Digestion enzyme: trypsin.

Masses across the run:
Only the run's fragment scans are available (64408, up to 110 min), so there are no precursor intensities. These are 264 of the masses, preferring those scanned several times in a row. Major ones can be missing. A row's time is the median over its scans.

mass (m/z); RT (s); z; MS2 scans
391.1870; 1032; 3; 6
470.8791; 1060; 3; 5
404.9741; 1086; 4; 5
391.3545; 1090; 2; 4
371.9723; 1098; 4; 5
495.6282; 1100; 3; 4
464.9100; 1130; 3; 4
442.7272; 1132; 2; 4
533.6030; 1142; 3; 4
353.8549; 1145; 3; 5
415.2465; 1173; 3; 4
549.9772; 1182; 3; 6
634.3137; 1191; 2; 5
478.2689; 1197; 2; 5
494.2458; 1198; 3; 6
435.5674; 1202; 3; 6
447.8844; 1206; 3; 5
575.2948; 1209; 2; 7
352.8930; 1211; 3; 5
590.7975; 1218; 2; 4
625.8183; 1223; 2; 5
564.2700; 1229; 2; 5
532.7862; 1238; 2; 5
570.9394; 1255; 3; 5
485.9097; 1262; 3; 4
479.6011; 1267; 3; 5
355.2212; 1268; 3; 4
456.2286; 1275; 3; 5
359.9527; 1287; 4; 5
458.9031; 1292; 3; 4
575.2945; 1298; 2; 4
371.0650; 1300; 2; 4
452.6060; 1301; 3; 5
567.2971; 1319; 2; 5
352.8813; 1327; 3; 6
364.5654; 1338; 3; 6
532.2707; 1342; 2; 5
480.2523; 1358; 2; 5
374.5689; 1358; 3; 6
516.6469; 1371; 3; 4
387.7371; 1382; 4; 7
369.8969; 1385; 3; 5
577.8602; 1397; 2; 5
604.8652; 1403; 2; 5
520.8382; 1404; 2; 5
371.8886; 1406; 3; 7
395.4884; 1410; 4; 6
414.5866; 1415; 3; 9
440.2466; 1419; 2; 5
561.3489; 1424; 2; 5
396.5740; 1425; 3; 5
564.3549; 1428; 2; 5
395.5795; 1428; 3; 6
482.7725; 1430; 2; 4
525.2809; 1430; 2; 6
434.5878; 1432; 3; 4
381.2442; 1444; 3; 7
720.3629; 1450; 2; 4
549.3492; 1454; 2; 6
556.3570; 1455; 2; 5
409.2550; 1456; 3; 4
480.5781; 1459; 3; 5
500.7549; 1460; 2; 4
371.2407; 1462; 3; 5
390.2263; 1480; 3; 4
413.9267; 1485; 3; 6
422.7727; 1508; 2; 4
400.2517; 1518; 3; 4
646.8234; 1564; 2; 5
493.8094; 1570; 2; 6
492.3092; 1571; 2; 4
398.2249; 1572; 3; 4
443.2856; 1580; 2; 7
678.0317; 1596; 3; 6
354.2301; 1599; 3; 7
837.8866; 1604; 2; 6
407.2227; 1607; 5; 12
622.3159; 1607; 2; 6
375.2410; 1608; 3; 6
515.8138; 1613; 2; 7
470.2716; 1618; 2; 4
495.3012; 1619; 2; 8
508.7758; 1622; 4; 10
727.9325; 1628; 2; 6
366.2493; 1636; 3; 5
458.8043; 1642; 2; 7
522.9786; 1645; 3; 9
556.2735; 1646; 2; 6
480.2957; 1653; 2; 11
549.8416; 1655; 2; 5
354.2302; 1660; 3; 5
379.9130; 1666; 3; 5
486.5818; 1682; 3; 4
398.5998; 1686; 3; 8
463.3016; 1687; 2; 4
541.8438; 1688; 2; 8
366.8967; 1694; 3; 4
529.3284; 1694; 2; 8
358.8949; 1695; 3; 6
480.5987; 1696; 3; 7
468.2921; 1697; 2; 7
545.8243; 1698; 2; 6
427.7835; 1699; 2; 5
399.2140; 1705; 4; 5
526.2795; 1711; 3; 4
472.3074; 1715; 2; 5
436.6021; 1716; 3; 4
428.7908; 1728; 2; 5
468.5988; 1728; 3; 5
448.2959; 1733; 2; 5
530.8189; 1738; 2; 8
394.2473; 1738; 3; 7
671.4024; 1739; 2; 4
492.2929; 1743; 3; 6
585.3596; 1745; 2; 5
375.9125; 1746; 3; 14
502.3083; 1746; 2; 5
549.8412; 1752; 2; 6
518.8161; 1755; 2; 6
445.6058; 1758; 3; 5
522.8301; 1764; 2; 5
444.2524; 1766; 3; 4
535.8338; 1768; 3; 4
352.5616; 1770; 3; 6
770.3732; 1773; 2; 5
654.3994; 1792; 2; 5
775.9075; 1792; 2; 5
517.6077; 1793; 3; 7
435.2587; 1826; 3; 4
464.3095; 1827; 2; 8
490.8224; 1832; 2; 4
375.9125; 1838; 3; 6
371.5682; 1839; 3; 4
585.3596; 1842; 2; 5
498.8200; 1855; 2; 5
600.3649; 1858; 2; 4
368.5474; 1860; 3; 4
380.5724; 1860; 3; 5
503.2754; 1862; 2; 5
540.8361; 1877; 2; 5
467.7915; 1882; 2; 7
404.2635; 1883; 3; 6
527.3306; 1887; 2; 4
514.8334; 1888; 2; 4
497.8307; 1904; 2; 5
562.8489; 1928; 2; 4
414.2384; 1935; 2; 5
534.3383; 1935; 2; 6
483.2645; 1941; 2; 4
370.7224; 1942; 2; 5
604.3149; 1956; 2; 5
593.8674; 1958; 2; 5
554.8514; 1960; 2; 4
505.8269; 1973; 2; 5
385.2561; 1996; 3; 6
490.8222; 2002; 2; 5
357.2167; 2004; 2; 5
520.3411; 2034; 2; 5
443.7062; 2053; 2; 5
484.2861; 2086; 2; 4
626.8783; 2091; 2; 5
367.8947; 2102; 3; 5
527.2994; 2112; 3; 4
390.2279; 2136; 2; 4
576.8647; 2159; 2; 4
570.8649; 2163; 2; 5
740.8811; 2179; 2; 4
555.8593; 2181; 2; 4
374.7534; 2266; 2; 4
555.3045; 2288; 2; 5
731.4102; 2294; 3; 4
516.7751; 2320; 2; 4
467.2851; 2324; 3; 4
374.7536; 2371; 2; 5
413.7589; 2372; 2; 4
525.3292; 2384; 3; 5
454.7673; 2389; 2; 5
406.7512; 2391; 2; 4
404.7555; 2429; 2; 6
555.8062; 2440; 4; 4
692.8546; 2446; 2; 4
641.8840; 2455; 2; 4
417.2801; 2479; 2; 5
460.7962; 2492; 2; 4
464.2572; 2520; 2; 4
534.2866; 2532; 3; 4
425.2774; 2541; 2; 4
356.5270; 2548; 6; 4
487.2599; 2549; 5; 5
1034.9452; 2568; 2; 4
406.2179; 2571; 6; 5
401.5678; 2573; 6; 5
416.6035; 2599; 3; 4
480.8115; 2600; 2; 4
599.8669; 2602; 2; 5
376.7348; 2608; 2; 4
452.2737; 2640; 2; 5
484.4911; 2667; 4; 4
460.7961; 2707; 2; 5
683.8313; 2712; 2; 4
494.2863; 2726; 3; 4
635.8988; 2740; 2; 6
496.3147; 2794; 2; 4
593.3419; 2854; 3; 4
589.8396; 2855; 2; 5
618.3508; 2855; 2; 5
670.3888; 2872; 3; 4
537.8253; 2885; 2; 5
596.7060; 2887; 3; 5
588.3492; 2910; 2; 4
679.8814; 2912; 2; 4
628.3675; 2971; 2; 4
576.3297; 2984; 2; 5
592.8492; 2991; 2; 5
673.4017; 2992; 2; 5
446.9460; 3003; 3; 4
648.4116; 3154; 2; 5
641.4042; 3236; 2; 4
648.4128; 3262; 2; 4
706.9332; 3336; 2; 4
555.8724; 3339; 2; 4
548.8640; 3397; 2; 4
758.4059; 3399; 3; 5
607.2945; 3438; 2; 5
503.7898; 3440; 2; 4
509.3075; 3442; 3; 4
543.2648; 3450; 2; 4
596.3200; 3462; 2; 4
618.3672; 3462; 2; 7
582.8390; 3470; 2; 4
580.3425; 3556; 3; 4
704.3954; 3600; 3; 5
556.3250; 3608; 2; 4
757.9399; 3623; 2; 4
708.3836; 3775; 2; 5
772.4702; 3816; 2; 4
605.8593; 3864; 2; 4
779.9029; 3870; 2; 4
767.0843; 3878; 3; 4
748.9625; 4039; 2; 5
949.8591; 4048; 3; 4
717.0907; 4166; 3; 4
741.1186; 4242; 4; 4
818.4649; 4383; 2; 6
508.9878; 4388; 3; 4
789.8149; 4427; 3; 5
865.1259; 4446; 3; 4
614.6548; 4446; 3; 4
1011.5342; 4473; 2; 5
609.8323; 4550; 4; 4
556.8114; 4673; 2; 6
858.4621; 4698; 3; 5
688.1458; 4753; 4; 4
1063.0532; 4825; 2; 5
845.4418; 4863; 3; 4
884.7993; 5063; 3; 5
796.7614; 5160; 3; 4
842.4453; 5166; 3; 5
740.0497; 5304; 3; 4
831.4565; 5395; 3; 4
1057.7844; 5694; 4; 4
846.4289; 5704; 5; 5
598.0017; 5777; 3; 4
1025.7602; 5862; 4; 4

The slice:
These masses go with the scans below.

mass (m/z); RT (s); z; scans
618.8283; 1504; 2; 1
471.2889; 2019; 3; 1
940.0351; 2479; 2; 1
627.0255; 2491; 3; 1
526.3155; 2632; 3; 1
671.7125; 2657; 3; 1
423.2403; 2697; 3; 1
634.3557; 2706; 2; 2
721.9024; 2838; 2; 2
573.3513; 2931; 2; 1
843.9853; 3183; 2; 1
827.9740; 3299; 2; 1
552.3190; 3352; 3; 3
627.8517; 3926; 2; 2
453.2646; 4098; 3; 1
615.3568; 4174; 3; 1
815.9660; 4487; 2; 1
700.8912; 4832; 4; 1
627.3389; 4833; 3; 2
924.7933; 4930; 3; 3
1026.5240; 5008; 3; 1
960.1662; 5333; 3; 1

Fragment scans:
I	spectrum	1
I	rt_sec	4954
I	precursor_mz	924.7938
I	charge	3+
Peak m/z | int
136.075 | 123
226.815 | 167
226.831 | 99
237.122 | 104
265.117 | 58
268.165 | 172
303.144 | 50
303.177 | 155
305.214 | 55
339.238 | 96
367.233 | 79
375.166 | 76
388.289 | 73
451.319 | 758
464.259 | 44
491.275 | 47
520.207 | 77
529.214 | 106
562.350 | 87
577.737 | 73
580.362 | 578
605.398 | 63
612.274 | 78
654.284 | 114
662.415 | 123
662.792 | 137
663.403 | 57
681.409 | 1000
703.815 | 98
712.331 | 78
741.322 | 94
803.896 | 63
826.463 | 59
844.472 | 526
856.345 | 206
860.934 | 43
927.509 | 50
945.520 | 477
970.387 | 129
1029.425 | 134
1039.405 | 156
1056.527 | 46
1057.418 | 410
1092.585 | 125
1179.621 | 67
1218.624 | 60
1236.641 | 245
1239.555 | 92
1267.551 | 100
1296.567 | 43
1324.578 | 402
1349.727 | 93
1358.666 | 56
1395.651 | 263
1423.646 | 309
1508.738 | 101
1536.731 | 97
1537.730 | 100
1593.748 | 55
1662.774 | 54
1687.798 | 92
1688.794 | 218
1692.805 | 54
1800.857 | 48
Possible sequences:
1. YRYEEDNSPLGVIGSFTYTEK[+304.2071] | 99%
Interpreted peaks: 681.409 (y3), 451.319 (y1), 580.362 (y2), 844.472 (y4), 945.520 (y5), 1057.418 (b8), 1324.578 (b11), 1423.646 (b12), 1395.651 (a12), 1236.641 (y8), 856.345 (b6), 268.165 (PLG internal), 1039.405 (b8-H2O), 662.792 (b11++), 1029.425 (a8), 970.387 (b7), 1092.585 (y6), 136.075 (imm Y), 654.284 (b11-NH3++), 529.214 (b8++), 237.122 (TY-CO internal), 1508.738 (a13), 1267.551 (b10), 1537.730 (b13 isotope), 703.815 (b12-NH3++), 1536.731 (b13), 741.322 (b5), 1349.727 (y9), 1239.555 (a10), 562.350 (y2-H2O), 367.233 (PLGV internal), 612.274 (b4), 712.331 (b12++), 520.207 (b8-H2O++), 577.737 (b9++), 1179.621 (y7), 1218.624 (y8-H2O), 826.463 (y4-H2O), 265.117 (TY internal), 663.403 (y3-H2O), 1593.748 (b14), 305.214 (whole tag), 1662.774 (b15-H2O), 303.144 (b2-NH3), 927.509 (y5-H2O), 464.259 (y5-H2O++)

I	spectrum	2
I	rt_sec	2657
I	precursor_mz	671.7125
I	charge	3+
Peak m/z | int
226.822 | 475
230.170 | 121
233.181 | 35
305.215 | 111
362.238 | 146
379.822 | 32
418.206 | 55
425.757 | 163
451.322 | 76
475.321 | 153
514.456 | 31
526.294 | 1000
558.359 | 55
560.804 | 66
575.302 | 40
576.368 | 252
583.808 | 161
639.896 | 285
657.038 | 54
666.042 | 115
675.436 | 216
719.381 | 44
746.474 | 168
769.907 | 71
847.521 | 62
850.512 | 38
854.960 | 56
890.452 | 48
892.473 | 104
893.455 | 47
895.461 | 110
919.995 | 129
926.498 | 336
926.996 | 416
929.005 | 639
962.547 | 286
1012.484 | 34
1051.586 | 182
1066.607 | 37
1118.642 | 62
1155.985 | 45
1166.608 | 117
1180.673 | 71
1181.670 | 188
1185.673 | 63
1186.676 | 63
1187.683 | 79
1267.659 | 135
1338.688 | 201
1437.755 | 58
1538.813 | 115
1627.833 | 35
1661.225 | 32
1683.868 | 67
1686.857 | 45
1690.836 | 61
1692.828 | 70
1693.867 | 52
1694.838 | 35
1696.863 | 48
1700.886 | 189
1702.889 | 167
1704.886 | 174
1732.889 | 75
Possible sequences:
1. [+304.2071]-GITVATN[+0.9840]SNK[+304.2071]NER | 99%
Interpreted peaks: 526.294 (y6++), 962.547 (b7), 576.368 (b3), 675.436 (b4), 1338.688 (y9), 1051.586 (y6), 746.474 (b5), 425.757 (y4++), 583.808 (y7++), 475.321 (b2), 362.238 (b1), 1267.659 (y8), 1166.608 (y7), 666.042 (precursor-NH3+++), 1538.813 (y11), 305.215 (whole tag), 769.907 (y11++), 847.521 (b6), 1437.755 (y10), 558.359 (b3-H2O), 418.206 (y3), 719.381 (y10++), 575.302 (y7-NH3++), 850.512 (y4)

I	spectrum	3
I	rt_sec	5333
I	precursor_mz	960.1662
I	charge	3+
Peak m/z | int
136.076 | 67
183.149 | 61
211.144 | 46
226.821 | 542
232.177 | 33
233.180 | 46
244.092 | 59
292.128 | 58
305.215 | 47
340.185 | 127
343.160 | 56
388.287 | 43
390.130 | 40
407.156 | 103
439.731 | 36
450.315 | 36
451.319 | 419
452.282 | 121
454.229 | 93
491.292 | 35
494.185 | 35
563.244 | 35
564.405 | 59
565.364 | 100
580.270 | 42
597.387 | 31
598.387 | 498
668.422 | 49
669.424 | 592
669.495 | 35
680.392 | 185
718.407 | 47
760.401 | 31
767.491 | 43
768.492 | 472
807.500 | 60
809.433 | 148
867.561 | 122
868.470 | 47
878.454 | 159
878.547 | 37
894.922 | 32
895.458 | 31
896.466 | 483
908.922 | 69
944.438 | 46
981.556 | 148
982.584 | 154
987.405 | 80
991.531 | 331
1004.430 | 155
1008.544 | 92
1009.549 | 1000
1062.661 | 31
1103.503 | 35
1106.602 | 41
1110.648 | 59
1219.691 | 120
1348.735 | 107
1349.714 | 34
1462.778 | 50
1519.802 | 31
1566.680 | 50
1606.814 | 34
Possible sequences:
1. [+304.2071]-WQDGN[+0.9840]SVTEEDIHALAGWLK[+304.2071] | 45%
2. [+304.2071]-WQ[+0.9840]DGNSVTEEDIHALAGWLK[+304.2071] | 25%
3. another sequence or form | 30%
Same sequence; the site is what is uncertain.
Interpreted peaks (first sequence): 451.319 (y1), 908.922 (b13++), 807.500 (y4), 564.405 (y2), 1566.680 (b11), 305.215 (whole tag), 944.438 (b14++), 878.547 (y5), 491.292 (b1), 1062.661 (y7)

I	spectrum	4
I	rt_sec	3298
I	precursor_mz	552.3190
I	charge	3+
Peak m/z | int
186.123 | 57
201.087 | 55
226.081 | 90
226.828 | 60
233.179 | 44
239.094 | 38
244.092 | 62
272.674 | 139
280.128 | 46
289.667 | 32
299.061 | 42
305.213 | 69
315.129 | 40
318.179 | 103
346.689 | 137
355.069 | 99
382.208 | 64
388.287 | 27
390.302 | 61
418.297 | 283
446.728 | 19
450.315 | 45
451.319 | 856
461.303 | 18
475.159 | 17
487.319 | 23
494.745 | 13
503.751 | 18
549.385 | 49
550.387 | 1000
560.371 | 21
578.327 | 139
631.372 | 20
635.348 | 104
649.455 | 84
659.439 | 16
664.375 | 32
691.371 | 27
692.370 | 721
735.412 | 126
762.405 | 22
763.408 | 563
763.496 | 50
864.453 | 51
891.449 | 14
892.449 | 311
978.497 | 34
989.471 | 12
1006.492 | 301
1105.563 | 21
Possible sequences:
1. [+304.2071]-IC[+57.0215]GGAENVVK[+304.2071] | 99%
Interpreted peaks: 550.387 (y2), 451.319 (y1), 692.370 (b4), 763.408 (b5), 892.449 (b6), 1006.492 (b7), 418.297 (b1), 578.327 (b2), 735.412 (a5), 635.348 (b3), 226.081 (EN-H2O internal), 649.455 (y3), 305.213 (whole tag), 244.092 (EN internal), 390.302 (a1), 201.087 (AE internal), 864.453 (a6), 763.496 (y4), 315.129 (AEN internal), 978.497 (a7), 664.375 (a4), 1105.563 (b8), 989.471 (b7-NH3)

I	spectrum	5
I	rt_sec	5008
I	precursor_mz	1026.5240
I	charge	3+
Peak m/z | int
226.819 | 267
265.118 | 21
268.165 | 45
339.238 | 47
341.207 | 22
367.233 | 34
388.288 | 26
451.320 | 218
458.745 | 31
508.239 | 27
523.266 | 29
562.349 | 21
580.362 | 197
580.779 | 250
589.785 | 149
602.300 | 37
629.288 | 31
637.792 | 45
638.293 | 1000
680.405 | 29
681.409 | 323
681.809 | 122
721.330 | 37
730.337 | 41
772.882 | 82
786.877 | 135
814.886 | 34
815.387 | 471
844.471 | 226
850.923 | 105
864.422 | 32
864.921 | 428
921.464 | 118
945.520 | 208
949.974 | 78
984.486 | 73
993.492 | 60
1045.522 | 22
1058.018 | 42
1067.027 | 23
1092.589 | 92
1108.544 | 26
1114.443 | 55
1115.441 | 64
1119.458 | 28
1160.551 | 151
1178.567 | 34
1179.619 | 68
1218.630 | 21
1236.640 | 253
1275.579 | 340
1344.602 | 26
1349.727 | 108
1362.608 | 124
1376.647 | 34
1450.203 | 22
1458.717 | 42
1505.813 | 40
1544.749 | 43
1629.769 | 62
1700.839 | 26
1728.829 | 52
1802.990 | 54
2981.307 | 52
Relative to scan 1, the neutral mass is about 305.19 Da heavier. The peaks in common include that scan's y2, y3, y4, y5, y6, y7, y8 and y9. Shifted by that mass, divided by the ion's charge: scan 1's b7 to 1275.579, b8 to 1362.608, b8++ to 681.809, b9++ to 730.337, b11 to 1629.769.
Possible sequences:
1. [+304.2071]-YRYEEDN[+0.9840]SPLGVIGSFTYTEK[+304.2071] | 99%
Interpreted peaks: 638.293 (b7++), 815.387 (b11++), 864.921 (b12++), 1275.579 (b7), 681.409 (y3), 1236.640 (y8), 580.779 (b6++), 844.471 (y4), 451.320 (y1), 945.520 (y5), 580.362 (y2), 1160.551 (b6), 786.877 (b10++), 1362.608 (b8), 681.809 (b8++), 921.464 (b13++), 1349.727 (y9), 1092.589 (y6), 949.974 (b14++), 984.486 (b15-H2O++), 1179.619 (y7), 1629.769 (b11), 993.492 (b15++), 1802.990 (y14), 1728.829 (b12), 268.165 (PLG internal), 1058.018 (b16-H2O++), 730.337 (b9++), 1505.813 (y11), 721.330 (b9-H2O++), 367.233 (PLGV internal), 458.745 (b4++), 629.288 (b7-H2O++), 523.266 (b5++), 1700.839 (a12), 1344.602 (b8-H2O), 1108.544 (b17-H2O++), 1067.027 (b16++), 1045.522 (b5), 341.207 (y3++), 1218.630 (y8-H2O), 562.349 (y2-H2O), 265.118 (TY internal)

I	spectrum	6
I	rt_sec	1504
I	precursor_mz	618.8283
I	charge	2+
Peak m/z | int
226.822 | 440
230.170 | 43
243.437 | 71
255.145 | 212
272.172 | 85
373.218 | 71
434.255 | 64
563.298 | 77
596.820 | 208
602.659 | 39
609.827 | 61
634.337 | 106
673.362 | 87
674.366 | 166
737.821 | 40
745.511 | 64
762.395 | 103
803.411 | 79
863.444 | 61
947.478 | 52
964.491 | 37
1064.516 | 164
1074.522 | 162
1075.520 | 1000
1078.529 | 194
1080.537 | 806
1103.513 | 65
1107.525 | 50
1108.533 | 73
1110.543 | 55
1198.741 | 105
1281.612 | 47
Possible sequences:
1. [+304.2071]-EEAQTTPR via the M+1 peak | 80%
2. another sequence or form | 20%
Interpreted peaks: 255.145 (y2-NH3), 674.366 (y6 isotope), 634.337 (b3), 762.395 (b4), 673.362 (y6), 272.172 (y2), 563.298 (b2), 373.218 (y3), 434.255 (b1), 863.444 (b5), 964.491 (b6)

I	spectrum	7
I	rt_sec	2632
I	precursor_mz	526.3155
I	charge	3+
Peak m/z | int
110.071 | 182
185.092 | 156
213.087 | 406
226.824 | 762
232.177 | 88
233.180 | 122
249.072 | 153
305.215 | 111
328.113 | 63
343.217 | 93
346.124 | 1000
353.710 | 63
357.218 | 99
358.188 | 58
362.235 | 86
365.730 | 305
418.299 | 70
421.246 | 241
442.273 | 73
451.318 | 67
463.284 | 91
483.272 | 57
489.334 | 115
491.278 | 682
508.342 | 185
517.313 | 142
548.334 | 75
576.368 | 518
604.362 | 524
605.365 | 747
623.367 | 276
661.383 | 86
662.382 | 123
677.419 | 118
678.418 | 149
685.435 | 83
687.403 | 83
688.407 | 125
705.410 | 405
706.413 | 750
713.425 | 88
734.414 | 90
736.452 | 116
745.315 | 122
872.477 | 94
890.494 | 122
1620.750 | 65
Possible sequences:
1. [+304.2071]-IASHQLN[+0.9840]GK[+304.2071] | 90%
Interpreted peaks: 576.368 (b3), 623.367 (y3), 421.246 (b5++), 508.342 (y2), 110.071 (imm H), 736.452 (y4), 489.334 (b2), 305.215 (whole tag), 357.218 (b4++), 713.425 (b4), 685.435 (a4), 418.299 (b1), 451.318 (y1)

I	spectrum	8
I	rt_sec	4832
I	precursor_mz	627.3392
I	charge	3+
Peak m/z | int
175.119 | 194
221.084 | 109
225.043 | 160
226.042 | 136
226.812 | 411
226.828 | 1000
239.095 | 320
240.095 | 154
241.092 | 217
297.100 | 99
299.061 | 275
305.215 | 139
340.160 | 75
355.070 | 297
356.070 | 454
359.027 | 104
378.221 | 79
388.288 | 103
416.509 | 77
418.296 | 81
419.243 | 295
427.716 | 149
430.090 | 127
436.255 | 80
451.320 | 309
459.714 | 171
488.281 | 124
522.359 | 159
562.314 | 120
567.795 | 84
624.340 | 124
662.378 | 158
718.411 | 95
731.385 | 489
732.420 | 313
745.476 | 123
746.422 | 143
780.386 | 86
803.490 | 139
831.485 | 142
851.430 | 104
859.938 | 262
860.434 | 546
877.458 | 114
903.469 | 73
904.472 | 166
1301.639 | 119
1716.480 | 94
Possible sequences:
1. [+304.2071]-DRAENLMIVDLMR | 90%
Interpreted peaks: 860.434 (y7-NH3), 731.385 (b10++), 419.243 (y3), 175.119 (y1), 746.422 (y6), 305.215 (whole tag), 624.340 (b8++), 877.458 (y7), 567.795 (b7++)
Looks chimeric with: [+304.2071]-GEAIGVIAAQSIGEPGTQLTMR (4+), giving 562.314 (b3), 732.420 (b5), 831.485 (b6), 903.469 (y8)

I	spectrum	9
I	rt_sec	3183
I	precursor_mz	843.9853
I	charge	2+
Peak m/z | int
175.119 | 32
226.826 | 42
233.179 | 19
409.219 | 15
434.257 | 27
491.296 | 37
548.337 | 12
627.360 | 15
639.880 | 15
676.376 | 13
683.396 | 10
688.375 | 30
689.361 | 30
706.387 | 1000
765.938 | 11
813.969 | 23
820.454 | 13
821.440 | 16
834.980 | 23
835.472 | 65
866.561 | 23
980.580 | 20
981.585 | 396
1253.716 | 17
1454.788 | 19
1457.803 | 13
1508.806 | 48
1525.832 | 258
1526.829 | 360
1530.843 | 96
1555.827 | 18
Possible sequences:
1. [+304.2071]-EK[+304.2071]DPSLSFR | 99%
Interpreted peaks: 706.387 (y6), 981.585 (b3), 835.472 (precursor-NH3++), 175.119 (y1), 688.375 (y6-H2O), 689.361 (y6-NH3), 434.257 (b1), 834.980 (precursor-H2O++), 866.561 (b2), 1253.716 (y8), 627.360 (y8++), 639.880 (b6++), 409.219 (y3), 548.337 (K[+304.2071]D internal), 683.396 (b7++)

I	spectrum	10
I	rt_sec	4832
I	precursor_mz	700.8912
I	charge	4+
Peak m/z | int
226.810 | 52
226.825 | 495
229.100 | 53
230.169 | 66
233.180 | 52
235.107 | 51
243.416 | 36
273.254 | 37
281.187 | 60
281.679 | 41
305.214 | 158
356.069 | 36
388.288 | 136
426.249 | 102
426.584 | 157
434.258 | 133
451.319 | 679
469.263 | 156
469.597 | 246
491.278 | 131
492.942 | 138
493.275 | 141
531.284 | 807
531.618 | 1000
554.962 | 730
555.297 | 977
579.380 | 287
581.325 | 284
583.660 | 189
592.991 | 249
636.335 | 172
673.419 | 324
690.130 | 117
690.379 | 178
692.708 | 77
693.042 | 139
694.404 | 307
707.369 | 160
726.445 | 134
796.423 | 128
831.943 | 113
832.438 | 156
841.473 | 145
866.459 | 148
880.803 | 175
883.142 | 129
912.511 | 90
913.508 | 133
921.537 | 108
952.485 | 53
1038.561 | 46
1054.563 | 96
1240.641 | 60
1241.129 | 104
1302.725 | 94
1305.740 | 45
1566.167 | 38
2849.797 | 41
Possible sequences:
1. [+304.2071]-MAEAHK[+304.2071]EADAILADFQK[+304.2071] | 99%
Interpreted peaks: 531.618 (b9+++ isotope), 555.297 (b10+++ isotope), 531.284 (b9+++), 554.962 (b10+++), 451.319 (y1), 579.380 (y2), 469.597 (b7+++ isotope), 636.335 (b3), 707.369 (b4), 305.214 (whole tag), 426.584 (b6+++ isotope), 832.438 (b10++ isotope), 469.263 (b7+++), 841.473 (y4), 493.275 (b8+++ isotope), 492.942 (b8+++), 726.445 (y3), 796.423 (b9++), 831.943 (b10++), 426.249 (b6+++), 912.511 (y5), 281.679 (y2-NH3++)

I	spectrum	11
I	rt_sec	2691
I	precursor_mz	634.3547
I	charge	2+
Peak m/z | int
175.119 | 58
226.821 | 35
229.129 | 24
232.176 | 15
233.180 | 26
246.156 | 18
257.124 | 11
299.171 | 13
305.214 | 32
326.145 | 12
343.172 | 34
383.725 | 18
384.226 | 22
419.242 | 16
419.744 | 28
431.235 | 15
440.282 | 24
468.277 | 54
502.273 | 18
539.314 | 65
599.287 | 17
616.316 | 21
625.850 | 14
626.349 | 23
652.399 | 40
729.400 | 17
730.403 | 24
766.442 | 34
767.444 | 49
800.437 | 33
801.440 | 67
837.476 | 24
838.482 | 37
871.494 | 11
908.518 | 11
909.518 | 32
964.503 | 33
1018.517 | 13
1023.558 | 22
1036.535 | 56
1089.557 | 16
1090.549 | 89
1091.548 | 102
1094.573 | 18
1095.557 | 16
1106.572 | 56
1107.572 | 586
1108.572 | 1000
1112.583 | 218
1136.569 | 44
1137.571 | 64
Possible sequences:
1. [+304.2071]-YALNAANAR | 99%
Interpreted peaks: 539.314 (b2), 175.119 (y1), 468.277 (b1), 652.399 (b3), 343.172 (y3-NH3), 766.442 (b4), 800.437 (y8), 305.214 (whole tag), 837.476 (b5), 229.129 (y2-NH3), 440.282 (a1), 616.316 (y6), 246.156 (y2), 502.273 (y5), 599.287 (y6-NH3), 729.400 (y7), 431.235 (y4), 625.850 (precursor-NH3++), 908.518 (b6)

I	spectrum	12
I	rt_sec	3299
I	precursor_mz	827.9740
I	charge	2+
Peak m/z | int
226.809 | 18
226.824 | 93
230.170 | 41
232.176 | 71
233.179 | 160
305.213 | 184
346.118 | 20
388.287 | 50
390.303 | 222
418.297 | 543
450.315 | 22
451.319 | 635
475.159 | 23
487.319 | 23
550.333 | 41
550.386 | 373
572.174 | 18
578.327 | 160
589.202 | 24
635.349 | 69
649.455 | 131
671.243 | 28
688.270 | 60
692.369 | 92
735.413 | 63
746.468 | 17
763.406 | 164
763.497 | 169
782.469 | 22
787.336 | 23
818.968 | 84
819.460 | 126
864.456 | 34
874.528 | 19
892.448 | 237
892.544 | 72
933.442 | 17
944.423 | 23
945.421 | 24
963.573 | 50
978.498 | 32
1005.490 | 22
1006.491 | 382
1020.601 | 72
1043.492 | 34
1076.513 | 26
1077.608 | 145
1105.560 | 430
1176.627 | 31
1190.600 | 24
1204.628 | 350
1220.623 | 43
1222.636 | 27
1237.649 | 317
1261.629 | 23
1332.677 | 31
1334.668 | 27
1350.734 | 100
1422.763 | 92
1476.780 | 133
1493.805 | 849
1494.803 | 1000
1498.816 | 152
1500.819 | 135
Same neutral mass as scan 4, in a different charge state and at about the same time. The peaks in common include that scan's b5, b6, b7, b8, y1, y2, y3 and y4.
Possible sequences:
1. [+304.2071]-IC[+57.0215]GGAENVVK[+304.2071] | 99%
Interpreted peaks: 451.319 (y1), 418.297 (b1), 1105.560 (b8), 1006.491 (b7), 550.386 (y2), 1204.628 (b9), 1237.649 (y9), 892.448 (b6), 390.303 (a1), 305.213 (whole tag), 763.497 (y4), 763.406 (b5), 578.327 (b2), 649.455 (y3), 819.460 (precursor-NH3++), 692.369 (b4), 818.968 (precursor-H2O++), 892.544 (y5), 1020.601 (y7), 635.349 (b3), 735.413 (a5), 963.573 (y6), 1220.623 (y9-NH3), 550.333 (a2), 864.456 (a6), 978.498 (a7), 1176.627 (a9), 346.118 (C[+57.0215]GGA internal), 874.528 (y5-H2O), 746.468 (y4-NH3)

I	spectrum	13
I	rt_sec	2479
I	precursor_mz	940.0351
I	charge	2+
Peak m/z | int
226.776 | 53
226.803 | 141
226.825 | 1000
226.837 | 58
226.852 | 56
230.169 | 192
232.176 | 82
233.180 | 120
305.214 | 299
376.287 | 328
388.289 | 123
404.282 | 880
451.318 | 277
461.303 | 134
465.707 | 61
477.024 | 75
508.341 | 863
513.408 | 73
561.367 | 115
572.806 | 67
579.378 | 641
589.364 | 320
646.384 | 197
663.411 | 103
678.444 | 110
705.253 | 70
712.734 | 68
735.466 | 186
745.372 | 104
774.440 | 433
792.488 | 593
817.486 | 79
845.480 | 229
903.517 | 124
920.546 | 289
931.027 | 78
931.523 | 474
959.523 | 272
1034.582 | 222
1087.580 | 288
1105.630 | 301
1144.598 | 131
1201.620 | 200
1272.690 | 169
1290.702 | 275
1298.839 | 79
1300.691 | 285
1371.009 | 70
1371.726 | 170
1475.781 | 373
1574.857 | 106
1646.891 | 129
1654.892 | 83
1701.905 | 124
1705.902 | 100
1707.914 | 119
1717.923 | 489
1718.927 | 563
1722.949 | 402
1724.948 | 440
Possible sequences:
1. [+304.2071]-VGQGQANQGGVAGK[+304.2071] | 99%
Interpreted peaks: 404.282 (b1), 508.341 (y2), 579.378 (y3), 792.488 (y6), 931.523 (precursor-NH3++), 774.440 (b5), 1475.781 (y13), 376.287 (a1), 589.364 (b3), 1105.630 (y9), 305.214 (whole tag), 920.546 (y7), 1087.580 (b8), 1300.691 (b11), 451.318 (y1), 1290.702 (y11), 959.523 (b7), 845.480 (b6), 1034.582 (y8), 1201.620 (b10), 646.384 (b4), 735.466 (y5), 1371.726 (b12), 1272.690 (a11), 461.303 (b2), 1144.598 (b9), 903.517 (y7-NH3), 561.367 (a3), 678.444 (y4), 817.486 (a6), 931.027 (precursor-H2O++)

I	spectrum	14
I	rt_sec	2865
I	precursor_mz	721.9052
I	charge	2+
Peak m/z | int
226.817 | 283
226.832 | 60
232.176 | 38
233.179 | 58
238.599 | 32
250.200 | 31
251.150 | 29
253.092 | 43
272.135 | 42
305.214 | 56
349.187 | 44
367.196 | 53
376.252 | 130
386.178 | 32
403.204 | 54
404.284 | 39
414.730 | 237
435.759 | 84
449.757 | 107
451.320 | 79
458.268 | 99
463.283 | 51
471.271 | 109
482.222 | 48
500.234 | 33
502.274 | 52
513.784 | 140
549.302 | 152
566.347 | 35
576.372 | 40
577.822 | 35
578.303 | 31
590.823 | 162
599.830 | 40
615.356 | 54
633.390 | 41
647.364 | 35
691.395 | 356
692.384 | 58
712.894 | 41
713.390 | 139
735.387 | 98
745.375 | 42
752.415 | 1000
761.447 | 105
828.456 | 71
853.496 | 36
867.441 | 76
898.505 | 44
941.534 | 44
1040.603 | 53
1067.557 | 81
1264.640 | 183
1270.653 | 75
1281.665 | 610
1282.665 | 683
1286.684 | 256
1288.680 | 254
Possible sequences:
1. [+304.2071]-ASIDHLVNNR | 99%
Interpreted peaks: 752.415 (y6), 691.395 (b4), 414.730 (b5++), 713.390 (precursor-NH3++), 376.252 (b1), 471.271 (b6++), 735.387 (y6-NH3), 1067.557 (y9), 867.441 (y7), 828.456 (b5), 305.214 (whole tag), 615.356 (y5), 403.204 (y3), 1040.603 (b7), 502.274 (y4), 463.283 (b2), 941.534 (b6), 272.135 (y2-NH3), 712.894 (precursor-H2O++), 576.372 (b3), 577.822 (b8++), 386.178 (y3-NH3)

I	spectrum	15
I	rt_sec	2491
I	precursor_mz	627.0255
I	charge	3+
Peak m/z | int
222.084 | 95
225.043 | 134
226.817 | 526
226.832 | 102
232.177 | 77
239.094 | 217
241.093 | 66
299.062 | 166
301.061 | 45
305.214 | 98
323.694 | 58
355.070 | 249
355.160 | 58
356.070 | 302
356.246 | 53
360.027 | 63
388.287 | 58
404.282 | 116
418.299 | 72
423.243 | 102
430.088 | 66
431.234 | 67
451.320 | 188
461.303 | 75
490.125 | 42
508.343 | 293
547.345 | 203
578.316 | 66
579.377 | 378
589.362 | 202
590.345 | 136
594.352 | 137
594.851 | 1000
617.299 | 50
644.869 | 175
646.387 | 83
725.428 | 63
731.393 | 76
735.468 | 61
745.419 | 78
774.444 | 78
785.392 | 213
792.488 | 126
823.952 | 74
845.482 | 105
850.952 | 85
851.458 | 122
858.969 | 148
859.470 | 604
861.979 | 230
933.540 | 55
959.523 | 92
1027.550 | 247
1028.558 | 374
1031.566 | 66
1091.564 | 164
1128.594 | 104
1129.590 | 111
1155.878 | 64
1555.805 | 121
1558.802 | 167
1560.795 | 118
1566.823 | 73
The same neutral mass as scan 13, in a different charge state and at about the same time. Recurring here: scan 13's b5, b6, b7, y1, y2, y3, y5 and y6.
Possible sequences:
1. [+304.2071]-VGQGQANQGGVAGK[+304.2071] | 99%
Interpreted peaks: 579.377 (y3), 508.343 (y2), 589.362 (b3), 451.320 (y1), 792.488 (y6), 404.282 (b1), 845.482 (b6), 305.214 (whole tag), 959.523 (b7), 646.387 (b4), 774.444 (b5), 461.303 (b2), 735.468 (y5)

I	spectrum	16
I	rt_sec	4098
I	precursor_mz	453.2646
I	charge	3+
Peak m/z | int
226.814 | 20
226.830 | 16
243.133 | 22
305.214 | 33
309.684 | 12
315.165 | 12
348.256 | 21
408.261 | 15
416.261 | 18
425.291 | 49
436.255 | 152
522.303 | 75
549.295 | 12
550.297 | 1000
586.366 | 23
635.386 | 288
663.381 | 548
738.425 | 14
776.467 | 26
Possible sequences:
1. NSLVAVSTGLLQR | 65%
2. another sequence or form | 35%
Interpreted peaks: 586.366 (y5), 416.261 (y3), 315.165 (b3)

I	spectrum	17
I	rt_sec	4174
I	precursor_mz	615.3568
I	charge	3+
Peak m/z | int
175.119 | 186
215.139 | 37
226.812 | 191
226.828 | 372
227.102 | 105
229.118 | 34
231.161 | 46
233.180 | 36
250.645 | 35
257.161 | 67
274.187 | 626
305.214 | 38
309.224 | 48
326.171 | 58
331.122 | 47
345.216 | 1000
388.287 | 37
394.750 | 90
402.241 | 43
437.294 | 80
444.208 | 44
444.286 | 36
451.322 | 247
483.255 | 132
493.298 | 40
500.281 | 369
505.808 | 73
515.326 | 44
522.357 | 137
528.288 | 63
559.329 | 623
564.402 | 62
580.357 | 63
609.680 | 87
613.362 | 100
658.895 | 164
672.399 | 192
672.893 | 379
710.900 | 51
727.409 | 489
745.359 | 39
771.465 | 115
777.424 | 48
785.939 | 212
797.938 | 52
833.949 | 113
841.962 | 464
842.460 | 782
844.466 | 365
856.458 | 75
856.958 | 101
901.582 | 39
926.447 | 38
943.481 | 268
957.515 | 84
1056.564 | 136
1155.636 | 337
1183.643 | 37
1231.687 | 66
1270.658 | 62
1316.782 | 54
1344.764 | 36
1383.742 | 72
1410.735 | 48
Possible sequences:
1. [+304.2071]-RIDVLTDNLPEVR | 99%
Interpreted peaks: 345.216 (b3++), 274.187 (y2), 559.329 (b7++), 727.409 (y6), 672.893 (b9++), 500.281 (y4), 1155.636 (y10), 943.481 (y8), 785.939 (b11++), 672.399 (b3-NH3), 175.119 (y1), 1056.564 (y9), 483.255 (y4-NH3), 771.465 (b4-NH3), 227.102 (PE internal), 613.362 (y5), 394.750 (b4++), 609.680 (precursor-NH3+++), 1383.742 (y12), 257.161 (y2-NH3), 1231.687 (b8), 1270.658 (y11), 326.171 (PEV internal), 777.424 (b11-NH3++), 331.122 (TDN internal), 231.161 (b1++), 444.208 (LTDN internal), 493.298 (b6-NH3++), 901.582 (b5), 305.214 (whole tag), 926.447 (y8-NH3), 215.139 (LT internal), 250.645 (y4++), 229.118 (ID internal)

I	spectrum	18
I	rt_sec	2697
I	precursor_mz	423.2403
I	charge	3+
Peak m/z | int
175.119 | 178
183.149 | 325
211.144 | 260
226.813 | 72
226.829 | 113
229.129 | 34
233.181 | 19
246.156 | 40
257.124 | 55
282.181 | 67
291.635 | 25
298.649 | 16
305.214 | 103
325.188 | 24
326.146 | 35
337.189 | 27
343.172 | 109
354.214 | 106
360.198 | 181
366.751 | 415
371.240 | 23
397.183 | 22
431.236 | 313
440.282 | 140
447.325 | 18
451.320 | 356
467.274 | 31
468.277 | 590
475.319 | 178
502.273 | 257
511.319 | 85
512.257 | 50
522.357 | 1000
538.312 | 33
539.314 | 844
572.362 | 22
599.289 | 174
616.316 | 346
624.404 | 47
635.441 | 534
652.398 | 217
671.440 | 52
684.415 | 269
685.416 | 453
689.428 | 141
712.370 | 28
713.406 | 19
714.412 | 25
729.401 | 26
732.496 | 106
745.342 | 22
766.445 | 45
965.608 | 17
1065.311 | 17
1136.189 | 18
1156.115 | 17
The same neutral mass as scan 11, in a different charge state and at about the same time. Recurring here: that scan's b3, b4, y1, y2, y4, y5, y6 and y7.
Possible sequences:
1. [+304.2071]-YALNAANAR | 99%
Interpreted peaks: 539.314 (b2), 468.277 (b1), 616.316 (y6), 431.236 (y4), 502.273 (y5), 652.398 (b3), 360.198 (y3), 175.119 (y1), 599.289 (y6-NH3), 440.282 (a1), 343.172 (y3-NH3), 305.214 (whole tag), 511.319 (a2), 257.124 (NAA internal), 624.404 (a3), 766.445 (b4), 246.156 (y2), 229.129 (y2-NH3), 712.370 (y7-NH3), 729.401 (y7)

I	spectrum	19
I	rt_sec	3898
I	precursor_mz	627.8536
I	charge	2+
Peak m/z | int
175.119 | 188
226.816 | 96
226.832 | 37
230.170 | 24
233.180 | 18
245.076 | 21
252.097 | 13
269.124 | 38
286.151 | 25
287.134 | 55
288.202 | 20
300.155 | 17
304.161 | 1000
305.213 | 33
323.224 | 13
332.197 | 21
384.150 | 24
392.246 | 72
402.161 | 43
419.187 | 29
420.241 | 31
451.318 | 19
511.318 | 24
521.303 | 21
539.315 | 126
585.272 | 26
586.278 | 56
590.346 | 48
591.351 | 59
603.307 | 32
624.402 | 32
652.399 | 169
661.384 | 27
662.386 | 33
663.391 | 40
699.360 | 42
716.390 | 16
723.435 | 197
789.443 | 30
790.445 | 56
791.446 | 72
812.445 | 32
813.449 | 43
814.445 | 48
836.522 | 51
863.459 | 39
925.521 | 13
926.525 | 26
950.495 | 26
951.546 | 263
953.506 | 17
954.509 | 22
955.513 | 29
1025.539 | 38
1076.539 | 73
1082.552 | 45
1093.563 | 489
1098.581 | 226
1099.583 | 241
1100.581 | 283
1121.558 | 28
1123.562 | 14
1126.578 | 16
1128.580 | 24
Possible sequences:
1. [+304.2071]-SFIALDER | 99%
Interpreted peaks: 304.161 (y2), 951.546 (b6), 723.435 (b4), 175.119 (y1), 652.399 (b3), 539.315 (b2), 392.246 (b1), 586.278 (y5-NH3), 287.134 (y2-NH3), 836.522 (b5), 402.161 (y3-NH3), 699.360 (y6-NH3), 863.459 (y7), 305.213 (whole tag), 603.307 (y5), 624.402 (a3), 419.187 (y3), 286.151 (y2-H2O), 511.318 (a2), 245.076 (DE internal), 332.197 (FIA internal), 521.303 (b2-H2O), 300.155 (ALD internal), 716.390 (y6)

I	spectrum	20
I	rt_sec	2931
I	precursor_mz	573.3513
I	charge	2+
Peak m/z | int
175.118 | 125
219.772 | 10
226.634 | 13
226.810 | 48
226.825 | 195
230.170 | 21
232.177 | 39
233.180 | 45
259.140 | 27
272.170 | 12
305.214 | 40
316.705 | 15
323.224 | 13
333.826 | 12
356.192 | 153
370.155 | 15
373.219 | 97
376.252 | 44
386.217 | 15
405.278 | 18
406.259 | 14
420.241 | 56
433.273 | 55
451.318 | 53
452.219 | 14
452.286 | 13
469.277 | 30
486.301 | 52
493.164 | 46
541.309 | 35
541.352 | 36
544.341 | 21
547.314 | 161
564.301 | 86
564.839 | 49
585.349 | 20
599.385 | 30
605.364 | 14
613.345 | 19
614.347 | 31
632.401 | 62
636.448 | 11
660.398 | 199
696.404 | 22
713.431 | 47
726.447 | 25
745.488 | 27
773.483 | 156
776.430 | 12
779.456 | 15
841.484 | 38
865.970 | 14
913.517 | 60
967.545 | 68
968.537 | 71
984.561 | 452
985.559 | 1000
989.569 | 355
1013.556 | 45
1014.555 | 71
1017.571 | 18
Possible sequences:
1. [+304.2071]-QNILPTR | 98%
Interpreted peaks: 660.398 (b3), 547.314 (b2), 773.483 (b4), 356.192 (y3-NH3), 175.118 (y1), 373.219 (y3), 632.401 (a3), 433.273 (b1), 486.301 (y4), 564.839 (precursor-NH3++), 713.431 (y6), 305.214 (whole tag), 599.385 (y5), 469.277 (y4-NH3), 745.488 (a4), 259.140 (y2-NH3), 696.404 (y6-NH3), 405.278 (a1)

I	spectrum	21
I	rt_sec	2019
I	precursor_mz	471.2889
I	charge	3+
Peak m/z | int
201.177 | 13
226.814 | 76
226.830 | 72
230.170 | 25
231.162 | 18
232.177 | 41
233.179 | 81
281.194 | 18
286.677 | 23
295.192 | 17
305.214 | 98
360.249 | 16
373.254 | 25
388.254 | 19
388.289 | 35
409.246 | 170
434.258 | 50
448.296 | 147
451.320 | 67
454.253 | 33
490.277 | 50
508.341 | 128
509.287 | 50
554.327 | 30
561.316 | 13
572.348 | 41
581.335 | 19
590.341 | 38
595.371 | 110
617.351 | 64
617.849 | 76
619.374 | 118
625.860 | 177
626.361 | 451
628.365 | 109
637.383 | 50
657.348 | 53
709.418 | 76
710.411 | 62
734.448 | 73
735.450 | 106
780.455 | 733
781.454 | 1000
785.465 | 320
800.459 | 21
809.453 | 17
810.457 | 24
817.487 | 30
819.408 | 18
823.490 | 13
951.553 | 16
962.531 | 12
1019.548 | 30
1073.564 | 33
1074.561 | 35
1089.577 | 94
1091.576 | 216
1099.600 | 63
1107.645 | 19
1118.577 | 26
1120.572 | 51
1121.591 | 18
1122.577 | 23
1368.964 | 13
Possible sequences:
1. [+304.2071]-RQLDSGK[+304.2071] | 90%
Interpreted peaks: 409.246 (b4++), 508.341 (y2), 595.371 (y3), 305.214 (whole tag), 451.320 (y1), 710.411 (y4), 572.348 (b2-NH3), 817.487 (b4), 286.677 (b2-NH3++), 800.459 (b4-NH3), 231.162 (b1++), 295.192 (b2++), 951.553 (y6), 823.490 (y5)

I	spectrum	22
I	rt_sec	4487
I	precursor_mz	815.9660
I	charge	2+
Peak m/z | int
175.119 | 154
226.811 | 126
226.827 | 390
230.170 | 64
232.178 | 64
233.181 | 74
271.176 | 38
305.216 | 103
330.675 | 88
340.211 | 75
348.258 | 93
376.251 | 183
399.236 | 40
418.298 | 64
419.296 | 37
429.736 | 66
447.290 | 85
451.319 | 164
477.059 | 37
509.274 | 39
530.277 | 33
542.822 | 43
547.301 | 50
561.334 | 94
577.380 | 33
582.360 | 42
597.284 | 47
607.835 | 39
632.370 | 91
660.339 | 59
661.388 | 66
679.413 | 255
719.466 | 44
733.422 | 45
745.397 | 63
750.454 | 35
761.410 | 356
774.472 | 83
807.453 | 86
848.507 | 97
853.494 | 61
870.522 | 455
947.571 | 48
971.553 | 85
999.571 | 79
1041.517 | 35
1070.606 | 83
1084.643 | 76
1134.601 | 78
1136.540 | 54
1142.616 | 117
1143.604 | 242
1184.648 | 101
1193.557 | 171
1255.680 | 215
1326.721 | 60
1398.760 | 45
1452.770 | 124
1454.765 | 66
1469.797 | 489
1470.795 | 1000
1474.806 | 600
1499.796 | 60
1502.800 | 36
Possible sequences:
1. [+304.2071]-AANAEPLLMQIR | 99%
Interpreted peaks: 870.522 (y7), 761.410 (b5), 1255.680 (y11), 376.251 (b1), 175.119 (y1), 305.216 (whole tag), 1184.648 (y10), 561.334 (b3), 348.258 (a1), 632.370 (b4), 807.453 (precursor-NH3++), 447.290 (b2), 971.553 (b7), 1070.606 (y9), 999.571 (y8), 1084.643 (b8), 853.494 (y7-NH3), 1326.721 (b10-NH3), 547.301 (y4), 733.422 (a5), 399.236 (y3-NH3), 271.176 (y2-NH3), 419.296 (a2), 530.277 (y4-NH3)

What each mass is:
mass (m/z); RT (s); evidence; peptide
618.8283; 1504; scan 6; [+304.2071]-EEAQTTPR via the M+1 peak (uncertain)
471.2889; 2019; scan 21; [+304.2071]-RQLDSGK[+304.2071]
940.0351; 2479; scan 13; [+304.2071]-VGQGQANQGGVAGK[+304.2071]
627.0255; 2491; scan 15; [+304.2071]-VGQGQANQGGVAGK[+304.2071]
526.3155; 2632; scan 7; [+304.2071]-IASHQLN[+0.9840]GK[+304.2071]
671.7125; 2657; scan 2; [+304.2071]-GITVATN[+0.9840]SNK[+304.2071]NER
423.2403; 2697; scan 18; [+304.2071]-YALNAANAR
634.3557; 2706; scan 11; [+304.2071]-YALNAANAR
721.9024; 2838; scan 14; [+304.2071]-ASIDHLVNNR
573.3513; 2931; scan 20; [+304.2071]-QNILPTR
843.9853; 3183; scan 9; [+304.2071]-EK[+304.2071]DPSLSFR
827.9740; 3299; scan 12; [+304.2071]-IC[+57.0215]GGAENVVK[+304.2071]
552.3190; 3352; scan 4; [+304.2071]-IC[+57.0215]GGAENVVK[+304.2071]
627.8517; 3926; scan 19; [+304.2071]-SFIALDER
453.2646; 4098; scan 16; NSLVAVSTGLLQR (uncertain)
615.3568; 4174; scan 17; [+304.2071]-RIDVLTDNLPEVR
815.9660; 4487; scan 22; [+304.2071]-AANAEPLLMQIR
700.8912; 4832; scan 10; [+304.2071]-MAEAHK[+304.2071]EADAILADFQK[+304.2071]
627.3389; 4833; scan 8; [+304.2071]-DRAENLMIVDLMR
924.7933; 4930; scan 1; YRYEEDNSPLGVIGSFTYTEK[+304.2071]
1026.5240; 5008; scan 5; [+304.2071]-YRYEEDN[+0.9840]SPLGVIGSFTYTEK[+304.2071]
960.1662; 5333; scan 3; [+304.2071]-WQDGN[+0.9840]SVTEEDIHALAGWLK[+304.2071] (only a guess)